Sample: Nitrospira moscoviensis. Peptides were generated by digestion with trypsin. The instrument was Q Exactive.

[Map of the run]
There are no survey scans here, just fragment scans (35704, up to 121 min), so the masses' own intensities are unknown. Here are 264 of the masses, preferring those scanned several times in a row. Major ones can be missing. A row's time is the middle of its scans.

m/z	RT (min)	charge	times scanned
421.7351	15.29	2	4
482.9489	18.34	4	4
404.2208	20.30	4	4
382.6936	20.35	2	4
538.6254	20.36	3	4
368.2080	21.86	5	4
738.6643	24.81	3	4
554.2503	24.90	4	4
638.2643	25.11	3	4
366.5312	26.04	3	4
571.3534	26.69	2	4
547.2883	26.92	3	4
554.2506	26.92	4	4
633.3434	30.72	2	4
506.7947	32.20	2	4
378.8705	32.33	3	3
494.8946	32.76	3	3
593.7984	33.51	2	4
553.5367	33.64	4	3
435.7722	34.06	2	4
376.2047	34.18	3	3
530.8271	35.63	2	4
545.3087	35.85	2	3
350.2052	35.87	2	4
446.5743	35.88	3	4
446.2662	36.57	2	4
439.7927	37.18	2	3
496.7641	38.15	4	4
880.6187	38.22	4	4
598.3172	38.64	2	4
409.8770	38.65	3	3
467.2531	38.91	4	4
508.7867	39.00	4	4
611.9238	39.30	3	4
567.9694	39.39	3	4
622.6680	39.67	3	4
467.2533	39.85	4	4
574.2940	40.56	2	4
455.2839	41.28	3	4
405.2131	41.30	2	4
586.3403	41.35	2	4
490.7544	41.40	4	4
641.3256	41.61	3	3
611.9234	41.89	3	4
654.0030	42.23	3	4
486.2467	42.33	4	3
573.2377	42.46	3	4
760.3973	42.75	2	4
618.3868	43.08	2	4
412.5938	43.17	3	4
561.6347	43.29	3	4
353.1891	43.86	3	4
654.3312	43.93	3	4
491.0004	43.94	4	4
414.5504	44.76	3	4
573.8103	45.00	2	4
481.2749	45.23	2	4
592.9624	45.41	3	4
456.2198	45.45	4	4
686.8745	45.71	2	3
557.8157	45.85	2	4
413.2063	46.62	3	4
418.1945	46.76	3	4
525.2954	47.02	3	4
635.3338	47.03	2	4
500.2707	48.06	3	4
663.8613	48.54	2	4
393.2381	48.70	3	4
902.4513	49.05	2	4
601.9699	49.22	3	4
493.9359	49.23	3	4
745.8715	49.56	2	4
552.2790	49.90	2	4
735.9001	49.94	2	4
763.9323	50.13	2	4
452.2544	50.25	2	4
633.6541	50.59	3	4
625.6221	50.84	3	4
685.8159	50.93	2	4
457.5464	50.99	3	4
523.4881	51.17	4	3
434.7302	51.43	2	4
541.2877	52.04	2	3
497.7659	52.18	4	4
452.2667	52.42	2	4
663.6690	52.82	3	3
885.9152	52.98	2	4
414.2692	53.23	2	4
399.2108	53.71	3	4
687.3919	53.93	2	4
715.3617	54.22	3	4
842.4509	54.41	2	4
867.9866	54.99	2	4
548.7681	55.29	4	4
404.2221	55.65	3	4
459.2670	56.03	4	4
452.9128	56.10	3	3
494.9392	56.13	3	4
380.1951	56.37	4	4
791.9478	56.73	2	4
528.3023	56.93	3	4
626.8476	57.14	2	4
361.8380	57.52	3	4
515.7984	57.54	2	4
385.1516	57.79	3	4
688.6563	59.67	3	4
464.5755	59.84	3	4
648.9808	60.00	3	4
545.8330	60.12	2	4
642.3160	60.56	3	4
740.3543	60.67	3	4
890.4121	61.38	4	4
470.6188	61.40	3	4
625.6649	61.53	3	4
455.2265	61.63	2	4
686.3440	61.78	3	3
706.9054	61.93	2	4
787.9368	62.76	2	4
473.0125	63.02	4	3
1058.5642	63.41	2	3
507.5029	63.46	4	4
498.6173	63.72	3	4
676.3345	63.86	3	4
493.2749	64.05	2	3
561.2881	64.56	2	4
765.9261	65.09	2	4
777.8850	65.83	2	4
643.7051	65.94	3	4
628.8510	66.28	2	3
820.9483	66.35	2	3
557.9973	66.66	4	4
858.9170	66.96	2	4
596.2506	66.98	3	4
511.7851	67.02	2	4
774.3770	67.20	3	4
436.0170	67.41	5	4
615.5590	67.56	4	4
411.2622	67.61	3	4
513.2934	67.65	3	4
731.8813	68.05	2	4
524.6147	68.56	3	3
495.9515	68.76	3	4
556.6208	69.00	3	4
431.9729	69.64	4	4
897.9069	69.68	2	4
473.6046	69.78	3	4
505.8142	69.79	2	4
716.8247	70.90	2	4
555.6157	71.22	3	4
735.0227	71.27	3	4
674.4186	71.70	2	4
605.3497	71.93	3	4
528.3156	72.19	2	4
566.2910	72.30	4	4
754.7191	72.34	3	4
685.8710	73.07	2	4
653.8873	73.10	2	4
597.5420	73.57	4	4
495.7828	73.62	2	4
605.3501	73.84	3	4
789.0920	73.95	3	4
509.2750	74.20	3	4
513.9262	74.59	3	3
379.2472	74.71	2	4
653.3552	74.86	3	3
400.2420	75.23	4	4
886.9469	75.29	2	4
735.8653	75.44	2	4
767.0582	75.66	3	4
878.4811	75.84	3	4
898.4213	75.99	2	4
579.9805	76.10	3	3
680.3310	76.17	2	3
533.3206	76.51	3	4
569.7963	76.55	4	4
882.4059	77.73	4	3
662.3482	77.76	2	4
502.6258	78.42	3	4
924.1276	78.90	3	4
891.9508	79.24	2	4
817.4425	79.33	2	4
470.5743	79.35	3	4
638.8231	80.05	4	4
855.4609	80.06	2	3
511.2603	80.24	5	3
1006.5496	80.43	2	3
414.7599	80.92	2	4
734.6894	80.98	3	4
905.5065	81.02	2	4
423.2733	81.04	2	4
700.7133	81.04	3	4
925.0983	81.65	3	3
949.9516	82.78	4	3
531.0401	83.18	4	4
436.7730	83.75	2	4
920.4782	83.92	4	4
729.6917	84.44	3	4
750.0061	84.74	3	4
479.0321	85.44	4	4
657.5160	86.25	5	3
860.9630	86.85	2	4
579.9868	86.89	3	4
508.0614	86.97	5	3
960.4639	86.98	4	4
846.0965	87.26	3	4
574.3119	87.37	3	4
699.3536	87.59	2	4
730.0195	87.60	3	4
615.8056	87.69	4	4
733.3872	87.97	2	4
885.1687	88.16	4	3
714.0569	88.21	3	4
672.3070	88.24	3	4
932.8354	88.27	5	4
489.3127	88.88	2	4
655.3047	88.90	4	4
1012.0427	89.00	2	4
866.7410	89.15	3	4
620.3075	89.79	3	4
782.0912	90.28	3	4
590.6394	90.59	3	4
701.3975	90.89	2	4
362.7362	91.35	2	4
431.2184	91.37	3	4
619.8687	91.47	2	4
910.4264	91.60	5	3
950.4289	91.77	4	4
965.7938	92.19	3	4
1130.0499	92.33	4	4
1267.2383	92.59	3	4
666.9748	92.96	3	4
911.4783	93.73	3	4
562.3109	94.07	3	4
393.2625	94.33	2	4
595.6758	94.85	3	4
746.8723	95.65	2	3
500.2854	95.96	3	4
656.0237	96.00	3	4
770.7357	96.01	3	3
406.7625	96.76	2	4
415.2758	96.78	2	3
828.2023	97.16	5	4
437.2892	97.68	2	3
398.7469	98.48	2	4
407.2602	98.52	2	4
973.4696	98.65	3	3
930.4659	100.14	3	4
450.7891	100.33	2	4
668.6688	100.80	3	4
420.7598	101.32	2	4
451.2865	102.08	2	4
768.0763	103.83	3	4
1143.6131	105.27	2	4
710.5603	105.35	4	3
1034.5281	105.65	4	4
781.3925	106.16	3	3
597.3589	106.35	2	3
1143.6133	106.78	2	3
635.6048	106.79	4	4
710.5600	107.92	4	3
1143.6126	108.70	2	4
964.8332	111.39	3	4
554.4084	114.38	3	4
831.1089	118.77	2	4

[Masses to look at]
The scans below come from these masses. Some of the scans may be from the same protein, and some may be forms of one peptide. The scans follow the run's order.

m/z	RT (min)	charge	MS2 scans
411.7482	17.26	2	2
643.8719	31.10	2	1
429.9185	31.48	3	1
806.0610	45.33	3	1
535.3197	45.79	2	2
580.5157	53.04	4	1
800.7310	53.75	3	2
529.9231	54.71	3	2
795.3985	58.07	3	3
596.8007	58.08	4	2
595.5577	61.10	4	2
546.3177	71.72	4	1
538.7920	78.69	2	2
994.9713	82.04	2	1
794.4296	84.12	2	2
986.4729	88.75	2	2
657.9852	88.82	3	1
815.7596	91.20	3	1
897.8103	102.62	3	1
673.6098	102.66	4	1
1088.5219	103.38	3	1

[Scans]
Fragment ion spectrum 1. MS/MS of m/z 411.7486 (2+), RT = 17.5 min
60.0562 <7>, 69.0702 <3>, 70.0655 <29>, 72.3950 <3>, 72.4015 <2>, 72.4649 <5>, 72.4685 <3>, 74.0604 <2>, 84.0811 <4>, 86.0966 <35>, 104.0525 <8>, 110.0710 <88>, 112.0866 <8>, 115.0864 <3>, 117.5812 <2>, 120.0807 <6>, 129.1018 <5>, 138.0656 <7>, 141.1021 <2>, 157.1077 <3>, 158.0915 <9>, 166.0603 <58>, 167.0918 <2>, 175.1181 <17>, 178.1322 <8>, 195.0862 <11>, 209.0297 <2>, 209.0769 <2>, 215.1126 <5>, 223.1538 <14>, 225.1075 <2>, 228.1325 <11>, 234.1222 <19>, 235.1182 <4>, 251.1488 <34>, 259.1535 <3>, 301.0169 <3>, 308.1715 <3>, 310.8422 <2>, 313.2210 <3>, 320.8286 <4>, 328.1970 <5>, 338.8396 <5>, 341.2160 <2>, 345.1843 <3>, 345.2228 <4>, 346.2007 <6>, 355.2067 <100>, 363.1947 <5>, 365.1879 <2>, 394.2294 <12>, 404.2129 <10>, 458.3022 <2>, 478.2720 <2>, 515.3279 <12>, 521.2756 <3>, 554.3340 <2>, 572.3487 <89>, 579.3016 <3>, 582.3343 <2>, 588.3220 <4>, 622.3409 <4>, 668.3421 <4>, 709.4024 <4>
Sequence: IHGGLLGR (near certain)
Peaks accounted for: 86.0966 -> imm L/I, 110.0710 -> imm H, 112.0866 -> imm R-NH3, 157.1077 -> y1-H2O, 158.0915 -> y1-NH3, 167.0918 -> HG-CO internal, 175.1181 -> y1, 195.0862 -> HG internal, 215.1126 -> y2-NH3, 223.1538 -> a2, 228.1325 -> GGL internal, 251.1488 -> b2, 308.1715 -> b3, 328.1970 -> y3-NH3, 341.2160 -> GGLL internal, 345.2228 -> y3, 355.2067 -> y7++, 365.1879 -> b4, 458.3022 -> y4, 478.2720 -> b5, 515.3279 -> y5, 572.3487 -> y6, 709.4024 -> y7

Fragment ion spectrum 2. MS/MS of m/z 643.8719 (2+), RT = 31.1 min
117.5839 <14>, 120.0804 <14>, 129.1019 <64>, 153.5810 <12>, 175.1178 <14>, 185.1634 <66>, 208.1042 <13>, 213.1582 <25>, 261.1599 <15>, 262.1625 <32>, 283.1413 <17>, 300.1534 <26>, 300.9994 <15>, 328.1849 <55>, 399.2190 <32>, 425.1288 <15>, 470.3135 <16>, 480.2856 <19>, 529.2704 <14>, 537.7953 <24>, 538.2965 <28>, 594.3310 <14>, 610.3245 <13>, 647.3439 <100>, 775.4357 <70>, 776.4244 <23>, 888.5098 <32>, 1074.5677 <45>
Sequence: VLDALKGNTVTR (near certain)
Peaks accounted for: 175.1178 -> y1, 185.1634 -> a2, 213.1582 -> b2, 300.1534 -> LDA internal, 328.1849 -> b3, 399.2190 -> b4, 480.2856 -> y9++, 537.7953 -> y10++, 538.2965 -> y10++ M+1, 594.3310 -> y11++, 647.3439 -> y6, 775.4357 -> y7

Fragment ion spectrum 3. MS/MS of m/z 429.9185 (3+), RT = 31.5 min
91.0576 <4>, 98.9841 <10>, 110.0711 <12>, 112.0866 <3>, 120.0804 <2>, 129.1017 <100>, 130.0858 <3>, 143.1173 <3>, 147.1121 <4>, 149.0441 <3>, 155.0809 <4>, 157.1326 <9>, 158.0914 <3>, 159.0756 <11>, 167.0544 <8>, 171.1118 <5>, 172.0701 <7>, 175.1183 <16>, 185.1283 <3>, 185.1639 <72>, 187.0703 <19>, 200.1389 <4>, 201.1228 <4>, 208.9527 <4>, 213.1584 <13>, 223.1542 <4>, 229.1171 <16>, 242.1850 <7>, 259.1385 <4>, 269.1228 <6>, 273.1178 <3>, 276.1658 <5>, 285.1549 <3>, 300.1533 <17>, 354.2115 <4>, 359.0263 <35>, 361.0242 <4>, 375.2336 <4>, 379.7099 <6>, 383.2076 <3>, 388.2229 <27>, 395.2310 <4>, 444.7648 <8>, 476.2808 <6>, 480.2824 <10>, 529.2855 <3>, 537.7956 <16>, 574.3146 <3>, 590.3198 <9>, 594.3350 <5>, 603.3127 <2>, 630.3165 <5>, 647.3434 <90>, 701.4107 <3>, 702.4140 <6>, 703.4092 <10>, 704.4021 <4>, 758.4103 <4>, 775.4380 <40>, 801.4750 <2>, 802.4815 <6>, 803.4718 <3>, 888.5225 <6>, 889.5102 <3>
Sequence: VLDALKGNTVTR selected as M+1 (near certain)
Peaks accounted for: 112.0866 -> imm R-NH3, 157.1326 -> AL-CO internal, 158.0914 -> y1-NH3, 159.0756 -> DA-CO internal, 172.0701 -> GN internal, 175.1183 -> y1, 185.1283 -> AL internal, 185.1639 -> a2, 187.0703 -> DA internal, 201.1228 -> TV internal, 213.1584 -> b2, 229.1171 -> LD internal, 242.1850 -> LK internal, 259.1385 -> y2-NH3, 273.1178 -> GNT internal, 276.1658 -> y2, 300.1533 -> LDA internal, 375.2336 -> y3, 379.7099 -> y7-NH3++, 388.2229 -> y7++, 444.7648 -> y8++, 476.2808 -> y4, 480.2824 -> y9++, 529.2855 -> y10-NH3++, 537.7956 -> y10++, 590.3198 -> y5, 594.3350 -> y11++, 630.3165 -> y6-NH3, 647.3434 -> y6, 758.4103 -> y7-NH3, 775.4380 -> y7, 888.5225 -> y8

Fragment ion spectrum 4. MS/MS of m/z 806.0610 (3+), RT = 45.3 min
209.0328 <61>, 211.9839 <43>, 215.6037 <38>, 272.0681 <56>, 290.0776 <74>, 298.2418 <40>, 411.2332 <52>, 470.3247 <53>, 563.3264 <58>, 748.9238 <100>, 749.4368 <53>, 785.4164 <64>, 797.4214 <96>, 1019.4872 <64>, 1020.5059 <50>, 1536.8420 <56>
Sequence: EC(+57.02)VQPGQKPM(+15.99)LIPM(+15.99)PDYRPK (toss-up)
Peaks accounted for: 272.0681 -> b2-H2O, 290.0776 -> b2, 411.2332 -> PGQK internal, 563.3264 -> y4, 1019.4872 -> y8

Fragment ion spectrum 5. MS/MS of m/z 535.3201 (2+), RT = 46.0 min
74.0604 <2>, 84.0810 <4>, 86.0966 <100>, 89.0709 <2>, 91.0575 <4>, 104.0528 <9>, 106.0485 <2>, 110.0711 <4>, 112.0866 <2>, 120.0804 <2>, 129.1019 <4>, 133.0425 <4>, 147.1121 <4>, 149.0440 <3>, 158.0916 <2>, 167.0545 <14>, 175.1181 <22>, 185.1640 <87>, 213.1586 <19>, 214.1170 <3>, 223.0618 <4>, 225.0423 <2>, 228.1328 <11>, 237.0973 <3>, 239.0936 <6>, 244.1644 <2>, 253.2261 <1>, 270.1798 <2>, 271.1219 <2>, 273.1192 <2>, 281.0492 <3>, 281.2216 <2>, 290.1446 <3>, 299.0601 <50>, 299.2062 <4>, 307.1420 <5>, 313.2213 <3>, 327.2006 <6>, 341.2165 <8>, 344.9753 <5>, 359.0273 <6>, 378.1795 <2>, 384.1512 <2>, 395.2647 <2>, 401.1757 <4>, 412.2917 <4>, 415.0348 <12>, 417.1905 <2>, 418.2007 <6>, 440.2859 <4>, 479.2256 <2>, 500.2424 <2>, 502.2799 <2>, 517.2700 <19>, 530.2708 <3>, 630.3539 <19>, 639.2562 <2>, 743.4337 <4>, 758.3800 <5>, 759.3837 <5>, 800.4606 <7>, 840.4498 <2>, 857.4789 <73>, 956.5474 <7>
Sequence: LVGGLIVQDR (near certain)
Peaks accounted for: 86.0966 -> imm L/I, 112.0866 -> imm R-NH3, 158.0916 -> y1-NH3, 175.1181 -> y1, 185.1640 -> a2, 213.1586 -> b2, 214.1170 -> VGG internal, 228.1328 -> VQ internal, 270.1798 -> b3, 273.1192 -> y2-NH3, 290.1446 -> y2, 299.2062 -> a4, 327.2006 -> b4, 341.2165 -> IVQ internal, 401.1757 -> y3-NH3, 412.2917 -> a5, 418.2007 -> y3, 440.2859 -> b5, 500.2424 -> y4-NH3, 517.2700 -> y4, 630.3539 -> y5, 743.4337 -> y6, 800.4606 -> y7, 840.4498 -> y8-NH3, 857.4789 -> y8, 956.5474 -> y9

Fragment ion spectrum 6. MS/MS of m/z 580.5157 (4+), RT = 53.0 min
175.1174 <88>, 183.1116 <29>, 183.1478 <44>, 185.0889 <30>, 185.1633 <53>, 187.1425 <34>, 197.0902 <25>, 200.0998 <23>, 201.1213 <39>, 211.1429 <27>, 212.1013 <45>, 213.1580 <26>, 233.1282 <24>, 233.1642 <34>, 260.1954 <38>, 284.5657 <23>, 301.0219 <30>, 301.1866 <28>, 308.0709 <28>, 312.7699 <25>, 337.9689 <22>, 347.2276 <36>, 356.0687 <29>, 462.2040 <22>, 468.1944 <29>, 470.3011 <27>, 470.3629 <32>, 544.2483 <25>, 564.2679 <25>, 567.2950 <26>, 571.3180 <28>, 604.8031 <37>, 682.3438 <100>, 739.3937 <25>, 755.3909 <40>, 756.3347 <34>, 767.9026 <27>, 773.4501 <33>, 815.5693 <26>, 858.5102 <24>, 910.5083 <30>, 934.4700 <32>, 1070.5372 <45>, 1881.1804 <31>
Sequence: IDC(+57.02)C(+57.02)M(+15.99)FIGVHC(+57.02)HQANLSLK (very likely)
Peaks accounted for: 201.1213 -> a2, 260.1954 -> y2, 347.2276 -> y3, 682.3438 -> y12++, 773.4501 -> y7, 910.5083 -> y8, 1070.5372 -> y9

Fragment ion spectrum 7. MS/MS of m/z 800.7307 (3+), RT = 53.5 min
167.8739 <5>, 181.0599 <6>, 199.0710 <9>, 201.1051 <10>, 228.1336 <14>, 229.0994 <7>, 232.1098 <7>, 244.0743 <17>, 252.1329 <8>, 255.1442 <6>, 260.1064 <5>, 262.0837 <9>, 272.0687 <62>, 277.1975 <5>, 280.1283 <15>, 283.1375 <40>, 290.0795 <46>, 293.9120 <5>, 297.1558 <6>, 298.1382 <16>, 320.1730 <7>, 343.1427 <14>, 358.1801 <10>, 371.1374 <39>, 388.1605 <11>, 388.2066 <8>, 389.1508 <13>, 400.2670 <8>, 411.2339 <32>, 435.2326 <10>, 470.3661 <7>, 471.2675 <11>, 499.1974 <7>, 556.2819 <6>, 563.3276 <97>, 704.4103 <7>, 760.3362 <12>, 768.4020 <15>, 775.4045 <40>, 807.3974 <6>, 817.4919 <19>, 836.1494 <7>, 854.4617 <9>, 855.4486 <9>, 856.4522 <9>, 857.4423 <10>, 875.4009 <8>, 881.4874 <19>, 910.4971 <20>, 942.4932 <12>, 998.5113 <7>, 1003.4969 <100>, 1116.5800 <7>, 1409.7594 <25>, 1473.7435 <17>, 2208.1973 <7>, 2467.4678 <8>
Sequence: EC(+57.02)VQPGQKPM(+15.99)LIPMPDYRPK (very likely)
Peaks accounted for: 201.1051 -> PM-CO internal, 228.1336 -> VQ internal, 229.0994 -> PM internal, 232.1098 -> C(+57.02)V-CO internal, 260.1064 -> C(+57.02)V internal, 262.0837 -> a2, 272.0687 -> b2-H2O, 283.1375 -> QPG internal, 290.0795 -> b2, 320.1730 -> YR internal, 358.1801 -> PM(+15.99)L internal, 371.1374 -> b3-H2O, 388.1605 -> C(+57.02)VQ internal, 388.2066 -> y6++, 389.1508 -> b3, 400.2670 -> y3, 411.2339 -> PGQK internal, 499.1974 -> b4-H2O, 563.3276 -> y4, 760.3362 -> PMPDYR internal, 775.4045 -> y6, 856.4522 -> y14-H2O++, 910.4971 -> y16-CH4SO++, 942.4932 -> y16++, 1003.4969 -> y8, 1116.5800 -> y9, 1409.7594 -> y12-CH4SO, 1473.7435 -> y12

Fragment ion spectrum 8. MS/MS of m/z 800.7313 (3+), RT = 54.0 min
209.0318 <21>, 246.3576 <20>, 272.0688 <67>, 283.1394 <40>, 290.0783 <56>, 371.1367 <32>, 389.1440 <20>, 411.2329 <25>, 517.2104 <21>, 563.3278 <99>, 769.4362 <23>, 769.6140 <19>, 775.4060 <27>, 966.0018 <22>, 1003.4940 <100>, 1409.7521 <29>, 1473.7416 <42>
The same precursor as scan 7 and at about the same time. Shared peaks include scan 7's b2, b3, y4, y6, y8 and y12.
Sequence: EC(+57.02)VQPGQKPM(+15.99)LIPMPDYRPK (very likely)
Peaks accounted for: 272.0688 -> b2-H2O, 283.1394 -> QPG internal, 290.0783 -> b2, 371.1367 -> b3-H2O, 389.1440 -> b3, 411.2329 -> PGQK internal, 517.2104 -> b4, 563.3278 -> y4, 775.4060 -> y6, 1003.4940 -> y8, 1409.7521 -> y12-CH4SO, 1473.7416 -> y12

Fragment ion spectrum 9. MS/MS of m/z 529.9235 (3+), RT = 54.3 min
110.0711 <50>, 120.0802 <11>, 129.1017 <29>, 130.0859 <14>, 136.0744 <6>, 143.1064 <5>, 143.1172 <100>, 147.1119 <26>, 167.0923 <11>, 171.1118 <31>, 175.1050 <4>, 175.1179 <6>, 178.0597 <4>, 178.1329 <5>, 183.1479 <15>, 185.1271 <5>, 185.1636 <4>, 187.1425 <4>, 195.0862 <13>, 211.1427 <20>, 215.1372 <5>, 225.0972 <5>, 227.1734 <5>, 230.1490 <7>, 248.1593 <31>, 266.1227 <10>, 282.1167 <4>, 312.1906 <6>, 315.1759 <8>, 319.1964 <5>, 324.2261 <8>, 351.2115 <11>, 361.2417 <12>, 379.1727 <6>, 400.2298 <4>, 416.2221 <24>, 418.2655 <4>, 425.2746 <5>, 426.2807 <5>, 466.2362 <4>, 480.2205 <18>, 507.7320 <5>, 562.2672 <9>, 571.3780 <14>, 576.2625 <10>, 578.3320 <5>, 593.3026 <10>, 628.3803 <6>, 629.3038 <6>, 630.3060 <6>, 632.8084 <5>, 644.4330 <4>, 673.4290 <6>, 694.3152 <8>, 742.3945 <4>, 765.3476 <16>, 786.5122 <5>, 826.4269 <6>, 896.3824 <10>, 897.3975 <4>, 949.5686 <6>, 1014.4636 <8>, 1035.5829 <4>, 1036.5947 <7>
Sequence: AADEHGLAMVLTGM(+15.99)R (near certain)
Peaks accounted for: 110.0711 -> imm H, 175.1179 -> y1, 315.1759 -> y3-CH4SO, 379.1727 -> y3, 416.2221 -> y4-CH4SO, 480.2205 -> y4, 593.3026 -> y5, 694.3152 -> b7, 765.3476 -> b8, 896.3824 -> b9

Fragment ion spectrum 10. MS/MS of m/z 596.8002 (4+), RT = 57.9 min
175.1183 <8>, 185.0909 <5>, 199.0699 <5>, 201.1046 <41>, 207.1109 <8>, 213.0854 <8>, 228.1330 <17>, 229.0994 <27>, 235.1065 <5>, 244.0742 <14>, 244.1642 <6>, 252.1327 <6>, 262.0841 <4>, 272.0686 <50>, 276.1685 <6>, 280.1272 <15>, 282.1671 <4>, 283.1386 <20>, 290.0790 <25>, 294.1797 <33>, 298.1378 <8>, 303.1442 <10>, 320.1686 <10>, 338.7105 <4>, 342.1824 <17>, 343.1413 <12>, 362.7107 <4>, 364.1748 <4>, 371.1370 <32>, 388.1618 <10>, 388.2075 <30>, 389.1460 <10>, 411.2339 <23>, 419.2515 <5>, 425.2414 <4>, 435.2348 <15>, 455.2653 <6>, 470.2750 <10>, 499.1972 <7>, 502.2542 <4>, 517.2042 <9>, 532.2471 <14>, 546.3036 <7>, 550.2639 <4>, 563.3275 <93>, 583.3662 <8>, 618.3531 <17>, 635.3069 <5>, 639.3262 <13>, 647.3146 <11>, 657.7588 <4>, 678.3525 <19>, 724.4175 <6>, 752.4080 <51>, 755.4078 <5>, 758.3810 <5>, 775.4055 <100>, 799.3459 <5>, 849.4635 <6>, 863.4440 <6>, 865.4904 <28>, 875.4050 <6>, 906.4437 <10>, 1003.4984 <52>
Compared with scan 7, the neutral mass is about 16.00 Da lighter. Recurring here: that scan's b2, b3, y4, y6, y6++ and y8.
Sequence: EC(+57.02)VQPGQKPMLIPMPDYRPK (near certain)
Peaks accounted for: 185.0909 -> PD-CO internal, 201.1046 -> PM-CO internal, 213.0854 -> PD internal, 228.1330 -> VQ internal, 229.0994 -> PM internal, 244.1642 -> y2, 262.0841 -> a2, 272.0686 -> b2-H2O, 282.1671 -> y4++, 283.1386 -> QPG internal, 290.0790 -> b2, 320.1686 -> YR internal, 342.1824 -> PML internal, 371.1370 -> b3-H2O, 388.1618 -> C(+57.02)VQ internal, 388.2075 -> y6++, 389.1460 -> b3, 411.2339 -> PGQK internal, 455.2653 -> PMLI internal, 470.2750 -> KPML internal, 499.1972 -> b4-H2O, 502.2542 -> y8++, 517.2042 -> b4, 532.2471 -> PDYR internal, 546.3036 -> y4-NH3, 563.3275 -> y4, 639.3262 -> PGQKPM internal, 678.3525 -> y5, 758.3810 -> y6-NH3, 775.4055 -> y6, 906.4437 -> y7, 1003.4984 -> y8

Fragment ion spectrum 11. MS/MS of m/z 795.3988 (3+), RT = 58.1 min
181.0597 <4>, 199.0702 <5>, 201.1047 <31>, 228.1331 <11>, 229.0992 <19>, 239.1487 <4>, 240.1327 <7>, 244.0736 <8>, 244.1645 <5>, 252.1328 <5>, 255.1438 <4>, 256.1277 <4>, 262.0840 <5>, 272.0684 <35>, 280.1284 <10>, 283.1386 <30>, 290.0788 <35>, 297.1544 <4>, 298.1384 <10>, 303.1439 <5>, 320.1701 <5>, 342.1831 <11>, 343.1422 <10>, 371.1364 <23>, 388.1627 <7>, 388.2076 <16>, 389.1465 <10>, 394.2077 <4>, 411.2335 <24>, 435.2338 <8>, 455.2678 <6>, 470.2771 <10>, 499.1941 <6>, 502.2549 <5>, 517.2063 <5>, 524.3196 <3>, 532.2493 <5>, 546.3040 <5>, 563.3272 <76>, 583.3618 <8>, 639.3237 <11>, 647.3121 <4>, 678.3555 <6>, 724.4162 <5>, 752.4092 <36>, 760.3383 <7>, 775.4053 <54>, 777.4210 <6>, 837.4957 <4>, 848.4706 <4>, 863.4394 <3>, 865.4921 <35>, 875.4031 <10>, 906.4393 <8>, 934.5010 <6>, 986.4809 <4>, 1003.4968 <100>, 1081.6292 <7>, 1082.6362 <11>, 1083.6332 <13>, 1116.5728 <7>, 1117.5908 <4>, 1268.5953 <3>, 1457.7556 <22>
Same neutral mass as scan 10, in a different charge state and at about the same time. Shared peaks include scan 10's y2, y4, y5, y6, y6++, y7, y8 and y8++.
Sequence: EC(+57.02)VQPGQKPMLIPMPDYRPK (near certain)
Peaks accounted for: 201.1047 -> PM-CO internal, 228.1331 -> VQ internal, 229.0992 -> PM internal, 244.1645 -> y2, 262.0840 -> a2, 272.0684 -> b2-H2O, 283.1386 -> QPG internal, 290.0788 -> b2, 320.1701 -> YR internal, 342.1831 -> PML internal, 371.1364 -> b3-H2O, 388.1627 -> C(+57.02)VQ internal, 388.2076 -> y6++, 389.1465 -> b3, 411.2335 -> PGQK internal, 455.2678 -> PMLI internal, 470.2771 -> KPML internal, 499.1941 -> b4-H2O, 502.2549 -> y8++, 517.2063 -> b4, 532.2493 -> PDYR internal, 546.3040 -> y4-NH3, 563.3272 -> y4, 639.3237 -> PGQKPM internal, 678.3555 -> y5, 760.3383 -> PMPDYR internal, 775.4053 -> y6, 848.4706 -> y14-H2O++, 906.4393 -> y7, 934.5010 -> y16++, 986.4809 -> y8-NH3, 1003.4968 -> y8, 1116.5728 -> y9, 1268.5953 -> b11, 1457.7556 -> y12

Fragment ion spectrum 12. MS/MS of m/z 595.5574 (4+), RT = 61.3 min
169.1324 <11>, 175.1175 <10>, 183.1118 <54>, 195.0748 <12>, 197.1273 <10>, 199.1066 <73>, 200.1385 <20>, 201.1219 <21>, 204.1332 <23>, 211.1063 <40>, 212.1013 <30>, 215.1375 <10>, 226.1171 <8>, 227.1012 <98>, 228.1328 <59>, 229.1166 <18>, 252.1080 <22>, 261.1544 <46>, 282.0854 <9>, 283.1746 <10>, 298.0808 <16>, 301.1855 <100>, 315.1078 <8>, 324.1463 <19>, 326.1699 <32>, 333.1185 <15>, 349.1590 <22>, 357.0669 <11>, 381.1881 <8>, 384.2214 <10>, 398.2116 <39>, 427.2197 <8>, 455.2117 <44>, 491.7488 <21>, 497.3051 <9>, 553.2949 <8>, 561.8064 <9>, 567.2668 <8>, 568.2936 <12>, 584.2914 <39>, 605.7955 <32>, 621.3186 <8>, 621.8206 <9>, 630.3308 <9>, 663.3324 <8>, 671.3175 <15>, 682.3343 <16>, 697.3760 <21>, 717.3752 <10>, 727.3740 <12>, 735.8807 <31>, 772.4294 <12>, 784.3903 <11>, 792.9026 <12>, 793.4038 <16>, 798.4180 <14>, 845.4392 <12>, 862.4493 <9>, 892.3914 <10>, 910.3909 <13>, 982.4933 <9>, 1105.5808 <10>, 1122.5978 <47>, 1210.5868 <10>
Sequence: INPEVEINPNHPNLTIWHNK (near certain)
Peaks accounted for: 200.1385 -> a2, 211.1063 -> b2-NH3, 228.1328 -> b2, 261.1544 -> y2, 326.1699 -> PEV internal, 349.1590 -> PNH internal, 381.1881 -> y3-NH3, 398.2116 -> y3, 455.2117 -> PEVE internal, 553.2949 -> b5, 561.8064 -> y9++, 567.2668 -> y4-NH3, 568.2936 -> PEVEI internal, 584.2914 -> y4, 621.3186 -> y10-H2O++, 621.8206 -> y10-NH3++, 630.3308 -> y10++, 682.3343 -> b6, 697.3760 -> y5, 727.3740 -> y12-NH3++, 735.8807 -> y12++, 784.3903 -> y13-NH3++, 792.9026 -> y13++, 793.4038 -> y13++ M+1, 798.4180 -> y6, 982.4933 -> b17-H2O++, 1105.5808 -> y9-NH3, 1122.5978 -> y9

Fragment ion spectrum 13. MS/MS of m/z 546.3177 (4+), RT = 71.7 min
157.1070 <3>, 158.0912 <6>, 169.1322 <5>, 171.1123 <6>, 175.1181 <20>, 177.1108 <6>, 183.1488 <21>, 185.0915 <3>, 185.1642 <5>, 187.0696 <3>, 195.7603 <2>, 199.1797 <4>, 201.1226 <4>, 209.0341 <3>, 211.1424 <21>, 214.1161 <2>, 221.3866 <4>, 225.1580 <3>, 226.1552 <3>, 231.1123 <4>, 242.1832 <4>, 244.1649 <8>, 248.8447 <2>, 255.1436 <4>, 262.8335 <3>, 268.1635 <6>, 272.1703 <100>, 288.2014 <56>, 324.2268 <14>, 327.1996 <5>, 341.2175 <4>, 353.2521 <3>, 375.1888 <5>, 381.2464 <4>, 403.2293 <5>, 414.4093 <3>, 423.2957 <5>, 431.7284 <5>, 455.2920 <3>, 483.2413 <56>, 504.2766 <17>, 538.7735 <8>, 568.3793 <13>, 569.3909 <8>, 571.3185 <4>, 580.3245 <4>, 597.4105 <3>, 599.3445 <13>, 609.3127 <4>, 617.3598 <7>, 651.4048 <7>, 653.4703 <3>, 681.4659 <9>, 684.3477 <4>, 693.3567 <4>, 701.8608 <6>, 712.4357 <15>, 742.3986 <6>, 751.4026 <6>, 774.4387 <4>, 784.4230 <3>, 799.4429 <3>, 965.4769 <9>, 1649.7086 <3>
Sequence: KLVGGLIVQDRDLGTLTDLR (near certain)
Peaks accounted for: 157.1070 -> y1-H2O, 158.0912 -> y1-NH3, 175.1181 -> y1, 214.1161 -> VGG internal, 225.1580 -> b2-NH3, 242.1832 -> b2, 288.2014 -> y2, 324.2268 -> b3-NH3, 327.1996 -> LVGG internal, 341.2175 -> IVQ internal, 381.2464 -> b4-NH3, 403.2293 -> y3, 455.2920 -> b5, 504.2766 -> y4, 568.3793 -> b6, 571.3185 -> y10-H2O++, 580.3245 -> y10++, 599.3445 -> y5-H2O, 617.3598 -> y5, 653.4703 -> a7, 681.4659 -> b7, 693.3567 -> y12-NH3++, 701.8608 -> y12++, 742.3986 -> y13-H2O++, 751.4026 -> y13++, 774.4387 -> b15-H2O++

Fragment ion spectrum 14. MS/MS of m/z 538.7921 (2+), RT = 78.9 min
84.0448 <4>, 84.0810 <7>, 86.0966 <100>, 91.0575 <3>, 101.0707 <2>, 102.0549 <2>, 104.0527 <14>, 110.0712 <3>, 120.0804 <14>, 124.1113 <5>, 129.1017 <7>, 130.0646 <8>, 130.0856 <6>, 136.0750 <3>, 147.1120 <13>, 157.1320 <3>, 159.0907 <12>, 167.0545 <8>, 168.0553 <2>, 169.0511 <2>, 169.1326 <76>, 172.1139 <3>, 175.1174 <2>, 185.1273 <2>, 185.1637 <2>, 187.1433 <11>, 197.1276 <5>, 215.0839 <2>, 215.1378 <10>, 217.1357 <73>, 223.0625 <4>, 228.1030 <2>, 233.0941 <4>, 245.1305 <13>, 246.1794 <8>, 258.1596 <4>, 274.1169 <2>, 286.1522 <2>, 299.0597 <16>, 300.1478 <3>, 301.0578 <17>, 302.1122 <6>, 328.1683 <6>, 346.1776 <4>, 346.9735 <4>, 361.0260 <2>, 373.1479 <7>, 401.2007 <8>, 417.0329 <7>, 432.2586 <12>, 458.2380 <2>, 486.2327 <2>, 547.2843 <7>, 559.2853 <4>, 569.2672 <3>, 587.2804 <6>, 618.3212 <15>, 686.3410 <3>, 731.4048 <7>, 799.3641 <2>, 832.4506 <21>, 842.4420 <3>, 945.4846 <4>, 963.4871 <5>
Sequence: IMTLADWVK (near certain)
Peaks accounted for: 84.0810 -> imm K-NH3, 86.0966 -> imm L/I, 104.0527 -> imm M, 129.1017 -> y1-H2O, 130.0856 -> y1-NH3, 147.1120 -> y1, 157.1320 -> LA-CO internal, 159.0907 -> imm W, 185.1273 -> LA internal, 187.1433 -> TL-CO internal, 197.1276 -> TL-H2O internal, 215.0839 -> MT-H2O internal, 215.1378 -> TL internal, 217.1357 -> a2, 233.0941 -> MT internal, 245.1305 -> b2, 246.1794 -> y2, 258.1596 -> WV-CO internal, 274.1169 -> DW-CO internal, 286.1522 -> WV internal, 302.1122 -> DW internal, 328.1683 -> b3-H2O, 346.1776 -> b3, 373.1479 -> ADW internal, 401.2007 -> TLAD internal, 432.2586 -> y3, 486.2327 -> LADW internal, 547.2843 -> y4, 618.3212 -> y5, 731.4048 -> y6, 832.4506 -> y7, 945.4846 -> y8-H2O, 963.4871 -> y8

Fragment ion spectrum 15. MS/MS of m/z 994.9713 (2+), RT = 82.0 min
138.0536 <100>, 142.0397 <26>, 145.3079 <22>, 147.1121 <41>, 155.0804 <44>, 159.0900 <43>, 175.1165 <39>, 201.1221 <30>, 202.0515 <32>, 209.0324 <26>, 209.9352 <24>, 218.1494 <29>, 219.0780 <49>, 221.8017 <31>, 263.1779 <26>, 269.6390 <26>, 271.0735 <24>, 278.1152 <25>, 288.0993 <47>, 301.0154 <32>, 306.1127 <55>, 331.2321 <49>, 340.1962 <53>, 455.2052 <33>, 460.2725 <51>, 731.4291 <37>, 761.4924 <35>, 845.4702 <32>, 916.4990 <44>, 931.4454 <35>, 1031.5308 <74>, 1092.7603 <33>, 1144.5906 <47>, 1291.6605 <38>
Sequence: AM(+15.99)SYNNFLDANSALELAK selected as M+1 (near certain)
Peaks accounted for: 147.1121 -> y1, 155.0804 -> b2-CH4SO, 201.1221 -> y2-NH3, 218.1494 -> y2, 219.0780 -> b2, 278.1152 -> a3, 288.0993 -> b3-H2O, 306.1127 -> b3, 331.2321 -> y3, 460.2725 -> y4, 731.4291 -> y7, 845.4702 -> y8, 916.4990 -> y9, 1031.5308 -> y10, 1291.6605 -> y12

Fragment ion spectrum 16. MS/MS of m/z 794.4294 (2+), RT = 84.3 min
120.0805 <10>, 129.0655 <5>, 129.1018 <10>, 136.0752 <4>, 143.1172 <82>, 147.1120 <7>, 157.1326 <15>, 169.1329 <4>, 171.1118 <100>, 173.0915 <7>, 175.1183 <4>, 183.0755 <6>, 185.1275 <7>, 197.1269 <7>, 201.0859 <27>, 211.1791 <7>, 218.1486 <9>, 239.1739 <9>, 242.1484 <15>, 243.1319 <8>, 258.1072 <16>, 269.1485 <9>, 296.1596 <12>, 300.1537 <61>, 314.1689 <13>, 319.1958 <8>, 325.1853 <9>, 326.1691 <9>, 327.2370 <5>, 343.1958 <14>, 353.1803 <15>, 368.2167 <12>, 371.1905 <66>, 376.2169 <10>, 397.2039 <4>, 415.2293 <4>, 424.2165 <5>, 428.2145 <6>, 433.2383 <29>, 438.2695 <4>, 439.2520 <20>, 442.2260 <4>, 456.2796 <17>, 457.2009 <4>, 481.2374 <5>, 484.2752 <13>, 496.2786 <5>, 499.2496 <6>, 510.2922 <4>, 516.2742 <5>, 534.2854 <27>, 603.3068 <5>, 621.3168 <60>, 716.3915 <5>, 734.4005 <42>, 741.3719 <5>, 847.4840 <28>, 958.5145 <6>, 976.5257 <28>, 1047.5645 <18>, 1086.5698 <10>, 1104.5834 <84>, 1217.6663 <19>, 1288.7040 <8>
Sequence: GLEALGAEILSTGGTAK (near certain)
Peaks accounted for: 129.0655 -> GA internal, 129.1018 -> y1-H2O, 143.1172 -> a2, 147.1120 -> y1, 157.1326 -> AL-CO internal, 171.1118 -> b2, 173.0915 -> TA internal, 183.0755 -> EA-H2O internal, 185.1275 -> AL internal, 201.0859 -> EA internal, 218.1486 -> y2, 242.1484 -> ALG internal, 243.1319 -> LE internal, 258.1072 -> GAE internal, 296.1596 -> LEA-H2O internal, 300.1537 -> b3, 314.1689 -> LEA internal, 319.1958 -> y3, 343.1958 -> a4, 353.1803 -> b4-H2O, 371.1905 -> b4, 376.2169 -> y4, 415.2293 -> y5-H2O, 433.2383 -> y5, 456.2796 -> a5, 484.2752 -> b5, 516.2742 -> y6-H2O, 534.2854 -> y6, 603.3068 -> y7-H2O, 621.3168 -> y7, 716.3915 -> y8-H2O, 734.4005 -> y8, 741.3719 -> b8, 847.4840 -> y9, 958.5145 -> y10-H2O, 976.5257 -> y10, 1047.5645 -> y11, 1086.5698 -> y12-H2O, 1104.5834 -> y12, 1217.6663 -> y13, 1288.7040 -> y14

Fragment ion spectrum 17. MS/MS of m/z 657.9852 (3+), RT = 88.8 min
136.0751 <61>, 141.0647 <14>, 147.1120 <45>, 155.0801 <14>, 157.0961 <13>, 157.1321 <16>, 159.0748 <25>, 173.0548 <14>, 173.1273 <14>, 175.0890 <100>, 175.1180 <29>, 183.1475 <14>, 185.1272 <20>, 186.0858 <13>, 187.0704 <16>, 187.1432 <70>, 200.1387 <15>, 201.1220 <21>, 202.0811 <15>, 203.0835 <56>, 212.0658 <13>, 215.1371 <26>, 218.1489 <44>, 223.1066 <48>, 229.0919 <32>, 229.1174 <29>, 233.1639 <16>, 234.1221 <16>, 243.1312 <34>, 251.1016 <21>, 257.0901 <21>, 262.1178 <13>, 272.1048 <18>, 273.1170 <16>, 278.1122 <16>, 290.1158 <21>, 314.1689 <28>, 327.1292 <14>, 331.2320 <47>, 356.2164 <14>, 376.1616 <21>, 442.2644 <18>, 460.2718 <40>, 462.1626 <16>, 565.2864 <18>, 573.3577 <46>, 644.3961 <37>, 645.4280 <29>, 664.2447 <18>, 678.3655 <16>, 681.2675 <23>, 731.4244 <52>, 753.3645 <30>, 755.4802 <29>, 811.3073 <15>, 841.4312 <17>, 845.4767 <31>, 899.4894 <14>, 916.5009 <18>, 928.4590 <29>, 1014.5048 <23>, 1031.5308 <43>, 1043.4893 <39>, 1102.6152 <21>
Sequence: AMSYNNFLDANSALELAK (near certain)
Peaks accounted for: 136.0751 -> imm Y, 141.0647 -> SA-H2O internal, 147.1120 -> y1, 157.1321 -> AL-CO internal, 159.0748 -> SA internal, 175.0890 -> a2, 185.1272 -> AL internal, 186.0858 -> AN internal, 187.0704 -> DA internal, 200.1387 -> y2-H2O, 201.1220 -> y2-NH3, 202.0811 -> NS internal, 203.0835 -> b2, 215.1371 -> LE-CO internal, 218.1489 -> y2, 223.1066 -> SY-CO internal, 229.0919 -> NN internal, 229.1174 -> LD internal, 243.1312 -> LE internal, 251.1016 -> SY internal, 262.1178 -> a3, 272.1048 -> b3-H2O, 273.1170 -> ANS internal, 278.1122 -> YN internal, 290.1158 -> b3, 314.1689 -> ALE internal, 331.2320 -> y3, 356.2164 -> LEL internal, 376.1616 -> NNF internal, 442.2644 -> y4-H2O, 460.2718 -> y4, 573.3577 -> y5, 644.3961 -> y6, 681.2675 -> b6, 731.4244 -> y7, 811.3073 -> b7-NH3, 845.4767 -> y8, 916.5009 -> y9, 1014.5048 -> y10-NH3, 1031.5308 -> y10

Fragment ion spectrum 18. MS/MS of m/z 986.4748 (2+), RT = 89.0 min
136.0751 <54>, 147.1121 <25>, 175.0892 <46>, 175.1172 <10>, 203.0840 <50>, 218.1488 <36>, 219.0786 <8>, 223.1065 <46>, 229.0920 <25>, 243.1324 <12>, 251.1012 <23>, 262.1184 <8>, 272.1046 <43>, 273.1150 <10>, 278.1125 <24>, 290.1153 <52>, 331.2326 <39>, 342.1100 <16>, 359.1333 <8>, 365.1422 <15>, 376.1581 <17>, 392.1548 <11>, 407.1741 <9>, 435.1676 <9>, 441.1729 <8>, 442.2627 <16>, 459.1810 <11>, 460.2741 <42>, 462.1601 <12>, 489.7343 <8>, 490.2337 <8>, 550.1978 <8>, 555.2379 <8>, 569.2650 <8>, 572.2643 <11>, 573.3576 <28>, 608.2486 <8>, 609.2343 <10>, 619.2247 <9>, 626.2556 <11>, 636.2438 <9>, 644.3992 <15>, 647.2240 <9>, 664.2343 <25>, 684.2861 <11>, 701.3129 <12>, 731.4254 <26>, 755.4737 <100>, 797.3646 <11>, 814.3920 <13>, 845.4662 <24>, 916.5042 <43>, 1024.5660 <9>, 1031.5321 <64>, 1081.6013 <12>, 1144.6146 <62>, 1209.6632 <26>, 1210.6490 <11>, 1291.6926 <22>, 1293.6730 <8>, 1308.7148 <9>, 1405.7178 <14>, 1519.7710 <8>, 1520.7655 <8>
Same neutral mass as scan 17, at another charge and at about the same time. Shared peaks include scan 17's y3, y4, y5, y6, y7, y8, y9 and y10.
Sequence: AMSYNNFLDANSALELAK (near certain)
Peaks accounted for: 136.0751 -> imm Y, 147.1121 -> y1, 175.0892 -> a2, 203.0840 -> b2, 218.1488 -> y2, 219.0786 -> MS internal, 223.1065 -> SY-CO internal, 229.0920 -> NN internal, 243.1324 -> LE internal, 251.1012 -> SY internal, 262.1184 -> a3, 272.1046 -> b3-H2O, 278.1125 -> YN internal, 290.1153 -> b3, 331.2326 -> y3, 365.1422 -> SYN internal, 376.1581 -> NNF internal, 392.1548 -> YNN internal, 435.1676 -> b4-H2O, 442.2627 -> y4-H2O, 460.2741 -> y4, 550.1978 -> b5-NH3, 573.3576 -> y5, 644.3992 -> y6, 664.2343 -> b6-NH3, 731.4254 -> y7, 845.4662 -> y8, 916.5042 -> y9, 1031.5321 -> y10, 1144.6146 -> y11, 1291.6926 -> y12, 1405.7178 -> y13, 1519.7710 -> y14, 1520.7655 -> y14 M+1

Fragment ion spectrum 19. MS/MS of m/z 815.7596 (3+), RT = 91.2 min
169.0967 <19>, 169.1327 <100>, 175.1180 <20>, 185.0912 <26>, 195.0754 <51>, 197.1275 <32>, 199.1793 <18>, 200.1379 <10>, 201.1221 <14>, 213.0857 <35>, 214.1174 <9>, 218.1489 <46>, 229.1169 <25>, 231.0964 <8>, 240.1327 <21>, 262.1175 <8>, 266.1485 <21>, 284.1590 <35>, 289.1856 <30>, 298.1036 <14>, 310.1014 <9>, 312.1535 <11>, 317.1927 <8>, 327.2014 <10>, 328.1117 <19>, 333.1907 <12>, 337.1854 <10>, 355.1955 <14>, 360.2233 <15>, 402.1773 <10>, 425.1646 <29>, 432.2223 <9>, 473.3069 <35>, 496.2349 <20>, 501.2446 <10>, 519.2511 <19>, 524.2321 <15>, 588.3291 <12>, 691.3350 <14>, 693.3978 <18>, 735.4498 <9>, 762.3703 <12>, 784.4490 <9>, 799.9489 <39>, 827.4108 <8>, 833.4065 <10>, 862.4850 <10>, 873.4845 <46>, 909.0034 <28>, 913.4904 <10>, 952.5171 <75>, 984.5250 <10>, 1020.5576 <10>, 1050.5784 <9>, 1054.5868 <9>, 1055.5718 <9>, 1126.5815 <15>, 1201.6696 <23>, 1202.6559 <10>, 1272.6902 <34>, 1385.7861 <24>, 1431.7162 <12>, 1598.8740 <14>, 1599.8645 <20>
Sequence: ETDPVSAFGGVIAFNRPVDLAAAK (near certain)
Peaks accounted for: 169.1327 -> PV-CO internal, 197.1275 -> PV internal, 200.1379 -> y2-H2O, 201.1221 -> y2-NH3, 213.0857 -> b2-H2O, 214.1174 -> GGV internal, 218.1489 -> y2, 229.1169 -> DL internal, 231.0964 -> b2, 262.1175 -> FN internal, 266.1485 -> PVS-H2O internal, 284.1590 -> PVS internal, 289.1856 -> y3, 312.1535 -> DPV internal, 327.2014 -> GGVI internal, 328.1117 -> b3-H2O, 355.1955 -> PVSA internal, 360.2233 -> y4, 425.1646 -> b4-H2O, 473.3069 -> y5, 524.2321 -> b5-H2O, 588.3291 -> y6, 693.3978 -> y13++, 784.4490 -> y8, 799.9489 -> y16++, 873.4845 -> y17++, 909.0034 -> y18++, 952.5171 -> y19++, 1050.5784 -> y21++, 1054.5868 -> y10, 1201.6696 -> y11, 1272.6902 -> y12, 1385.7861 -> y13, 1598.8740 -> y16, 1599.8645 -> y16 M+1

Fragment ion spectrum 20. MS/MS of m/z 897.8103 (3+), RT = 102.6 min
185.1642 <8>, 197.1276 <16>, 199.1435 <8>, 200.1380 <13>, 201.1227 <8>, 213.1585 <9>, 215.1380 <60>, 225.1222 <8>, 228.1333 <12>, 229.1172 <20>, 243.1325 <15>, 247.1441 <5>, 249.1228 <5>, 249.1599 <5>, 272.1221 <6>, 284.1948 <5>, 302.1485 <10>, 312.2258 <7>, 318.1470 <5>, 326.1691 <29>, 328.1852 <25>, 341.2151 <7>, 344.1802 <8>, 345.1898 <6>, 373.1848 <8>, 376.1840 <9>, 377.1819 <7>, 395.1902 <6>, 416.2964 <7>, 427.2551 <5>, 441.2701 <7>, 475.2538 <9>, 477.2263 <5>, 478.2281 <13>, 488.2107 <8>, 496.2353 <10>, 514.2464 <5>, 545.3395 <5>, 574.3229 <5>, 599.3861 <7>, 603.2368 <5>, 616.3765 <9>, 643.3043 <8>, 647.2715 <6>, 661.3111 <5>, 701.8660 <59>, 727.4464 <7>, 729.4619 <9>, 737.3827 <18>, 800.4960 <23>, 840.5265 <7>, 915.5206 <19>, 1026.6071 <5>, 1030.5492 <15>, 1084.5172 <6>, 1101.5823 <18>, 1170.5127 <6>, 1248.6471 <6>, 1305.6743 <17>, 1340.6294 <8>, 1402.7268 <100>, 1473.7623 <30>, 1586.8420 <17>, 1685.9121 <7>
Sequence: EITSTFVEVVIAPGFADDALAELKR (near certain)
Peaks accounted for: 185.1642 -> VI-CO internal, 199.1435 -> VV internal, 200.1380 -> y3-NH3++, 201.1227 -> VE-CO internal, 213.1585 -> VI internal, 215.1380 -> a2, 225.1222 -> b2-H2O, 229.1172 -> VE internal, 243.1325 -> b2, 247.1441 -> FV internal, 249.1228 -> TF internal, 284.1948 -> VIA internal, 302.1485 -> PGF internal, 312.2258 -> VVI internal, 326.1691 -> b3-H2O, 328.1852 -> VEV internal, 344.1802 -> b3, 373.1848 -> APGF internal, 376.1840 -> FVE internal, 416.2964 -> y3, 427.2551 -> VEVV internal, 441.2701 -> EVVI internal, 475.2538 -> FVEV internal, 488.2107 -> PGFAD internal, 514.2464 -> b5-H2O, 545.3395 -> y4, 603.2368 -> PGFADD internal, 616.3765 -> y5, 661.3111 -> b6-H2O, 701.8660 -> y13++, 729.4619 -> y6, 737.3827 -> y14++, 800.4960 -> y7, 915.5206 -> y8, 1030.5492 -> y9, 1101.5823 -> y10, 1248.6471 -> y11, 1305.6743 -> y12, 1402.7268 -> y13, 1473.7623 -> y14, 1586.8420 -> y15, 1685.9121 -> y16

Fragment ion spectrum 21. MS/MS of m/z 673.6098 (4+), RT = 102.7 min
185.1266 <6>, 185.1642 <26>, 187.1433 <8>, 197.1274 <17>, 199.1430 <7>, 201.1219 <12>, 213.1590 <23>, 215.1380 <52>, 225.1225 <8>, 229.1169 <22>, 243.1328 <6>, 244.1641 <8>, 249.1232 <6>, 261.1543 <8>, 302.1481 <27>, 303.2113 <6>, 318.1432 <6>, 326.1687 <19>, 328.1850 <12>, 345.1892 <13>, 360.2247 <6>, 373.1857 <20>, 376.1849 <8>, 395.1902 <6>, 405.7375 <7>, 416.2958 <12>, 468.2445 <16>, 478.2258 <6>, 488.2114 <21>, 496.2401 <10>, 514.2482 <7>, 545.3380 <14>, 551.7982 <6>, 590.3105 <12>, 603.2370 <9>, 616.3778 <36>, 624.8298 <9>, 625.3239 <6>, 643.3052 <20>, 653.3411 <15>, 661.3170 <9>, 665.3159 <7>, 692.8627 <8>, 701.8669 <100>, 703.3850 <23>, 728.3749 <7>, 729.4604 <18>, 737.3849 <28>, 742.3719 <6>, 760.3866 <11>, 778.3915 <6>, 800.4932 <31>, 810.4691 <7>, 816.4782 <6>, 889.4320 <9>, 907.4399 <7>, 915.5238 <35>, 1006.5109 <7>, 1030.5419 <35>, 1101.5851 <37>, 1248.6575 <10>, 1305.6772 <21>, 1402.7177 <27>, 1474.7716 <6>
Same neutral mass as scan 20, at another charge and at about the same time. Recurring here: that scan's y8, y9, y10, y11, y12, y13, y13++ and y14++.
Sequence: EITSTFVEVVIAPGFADDALAELKR (near certain)
Peaks accounted for: 185.1266 -> IA internal, 199.1430 -> VV internal, 201.1219 -> VE-CO internal, 215.1380 -> a2, 225.1225 -> b2-H2O, 229.1169 -> VE internal, 243.1328 -> b2, 249.1232 -> TF internal, 302.1481 -> PGF internal, 303.2113 -> y2, 326.1687 -> b3-H2O, 328.1850 -> VEV internal, 373.1857 -> APGF internal, 376.1849 -> FVE internal, 416.2958 -> y3, 468.2445 -> y13+++, 488.2114 -> PGFAD internal, 514.2482 -> b5-H2O, 545.3380 -> y4, 603.2370 -> PGFADD internal, 616.3778 -> y5, 624.8298 -> y11++, 653.3411 -> y12++, 661.3170 -> b6-H2O, 692.8627 -> y13-H2O++, 701.8669 -> y13++, 728.3749 -> y14-H2O++, 729.4604 -> y6, 737.3849 -> y14++, 760.3866 -> b7-H2O, 778.3915 -> b7, 800.4932 -> y7, 889.4320 -> b8-H2O, 907.4399 -> b8, 915.5238 -> y8, 1006.5109 -> b9, 1030.5419 -> y9, 1101.5851 -> y10, 1248.6575 -> y11, 1305.6772 -> y12, 1402.7177 -> y13
Looks chimeric with: LVEWDPYSLTILTEVGGK (3+), giving 213.1590 -> b2, 261.1543 -> y3, 360.2247 -> y4, 590.3105 -> y6, 643.3052 -> b5, 816.4782 -> y8

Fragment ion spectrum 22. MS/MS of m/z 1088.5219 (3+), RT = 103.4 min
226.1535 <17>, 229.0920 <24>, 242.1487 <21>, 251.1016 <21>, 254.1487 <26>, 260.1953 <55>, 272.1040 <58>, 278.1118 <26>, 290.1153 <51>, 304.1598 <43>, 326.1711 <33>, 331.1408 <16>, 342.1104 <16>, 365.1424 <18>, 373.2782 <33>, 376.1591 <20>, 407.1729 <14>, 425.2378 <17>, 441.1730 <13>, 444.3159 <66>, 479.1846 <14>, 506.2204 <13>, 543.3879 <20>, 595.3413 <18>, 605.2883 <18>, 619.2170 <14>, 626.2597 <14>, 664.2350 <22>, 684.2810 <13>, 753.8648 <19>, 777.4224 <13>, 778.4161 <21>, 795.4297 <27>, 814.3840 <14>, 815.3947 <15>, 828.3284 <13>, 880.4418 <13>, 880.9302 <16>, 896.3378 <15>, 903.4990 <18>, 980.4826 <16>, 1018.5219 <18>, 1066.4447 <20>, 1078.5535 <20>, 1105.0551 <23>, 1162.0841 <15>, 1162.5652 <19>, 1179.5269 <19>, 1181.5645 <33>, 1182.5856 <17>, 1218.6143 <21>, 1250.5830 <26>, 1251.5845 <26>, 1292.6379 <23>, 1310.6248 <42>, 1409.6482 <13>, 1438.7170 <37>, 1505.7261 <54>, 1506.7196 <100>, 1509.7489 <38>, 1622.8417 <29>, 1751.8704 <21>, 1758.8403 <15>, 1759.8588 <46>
Against scan 18, the neutral mass is about 1291.61 Da heavier. Shared peaks include scan 18's b3. Shifted by that mass: that scan's y1 to 1438.7170 (y12 here), y2 to 1509.7489 (y13 here), y3 to 1622.8417 (y14 here), y4 to 1751.8704 (y15 here).
Sequence: AMSYNNFLDANSALELAKEYDEC(+57.02)AVAIIK (near certain)
Peaks accounted for: 242.1487 -> AVA internal, 260.1953 -> y2, 272.1040 -> b3-H2O, 290.1153 -> b3, 331.1408 -> C(+57.02)AV internal, 365.1424 -> SYN internal, 373.2782 -> y3, 376.1591 -> NNF internal, 444.3159 -> y4, 479.1846 -> SYNN internal, 543.3879 -> y5, 664.2350 -> b6-NH3, 828.3284 -> b7, 903.4990 -> y8, 1018.5219 -> y9, 1162.0841 -> y21++, 1181.5645 -> y10, 1218.6143 -> y22++, 1310.6248 -> y11, 1438.7170 -> y12, 1509.7489 -> y13, 1622.8417 -> y14, 1751.8704 -> y15

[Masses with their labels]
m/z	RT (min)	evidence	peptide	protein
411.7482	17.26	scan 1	IHGGLLGR	purH
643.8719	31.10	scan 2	VLDALKGNTVTR	purH
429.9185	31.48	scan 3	VLDALKGNTVTR selected as M+1	purH
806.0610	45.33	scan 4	EC(+57.02)VQPGQKPM(+15.99)LIPM(+15.99)PDYRPK (uncertain)	porD, if the peptide is right
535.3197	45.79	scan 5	LVGGLIVQDR	purH
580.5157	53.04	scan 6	IDC(+57.02)C(+57.02)M(+15.99)FIGVHC(+57.02)HQANLSLK	porD
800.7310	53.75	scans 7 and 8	EC(+57.02)VQPGQKPM(+15.99)LIPMPDYRPK	porD
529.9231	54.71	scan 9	AADEHGLAMVLTGM(+15.99)R	purH
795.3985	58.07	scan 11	EC(+57.02)VQPGQKPMLIPMPDYRPK	porD
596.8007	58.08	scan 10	EC(+57.02)VQPGQKPMLIPMPDYRPK	porD
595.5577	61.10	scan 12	INPEVEINPNHPNLTIWHNK	porD
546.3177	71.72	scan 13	KLVGGLIVQDRDLGTLTDLR	purH
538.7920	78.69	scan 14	IMTLADWVK	porD
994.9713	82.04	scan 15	AM(+15.99)SYNNFLDANSALELAK selected as M+1	purH
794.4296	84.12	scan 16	GLEALGAEILSTGGTAK	purH
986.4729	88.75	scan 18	AMSYNNFLDANSALELAK	purH
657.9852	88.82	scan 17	AMSYNNFLDANSALELAK	purH
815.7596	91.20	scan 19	ETDPVSAFGGVIAFNRPVDLAAAK	purH
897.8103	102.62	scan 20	EITSTFVEVVIAPGFADDALAELKR	purH
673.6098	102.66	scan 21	EITSTFVEVVIAPGFADDALAELKR	purH
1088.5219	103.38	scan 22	AMSYNNFLDANSALELAKEYDEC(+57.02)AVAIIK	purH

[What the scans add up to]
- Scans 1, 2, 3, 5, 9, 13, 15, 16, 17, 18, 19, 20, 21 and 22: 10 peptides of Bifunctional purine biosynthesis protein PurH (purH, A0A0K2GBZ2). These scans cover residues 23-39, 72-79, 155-166, 249-277, 299-347, 371-390 and 499-513 of its 517 residues.
- Scans 6, 7, 8, 10, 11, 12 and 14: 4 peptides of Pyruvate:ferredoxin oxidoreductase delta subunit (PorD) (porD, A0A0K2G8I3). These scans cover residues 89-108, 112-150 and 184-192 of its 210 residues. Scan 4 may belong here too.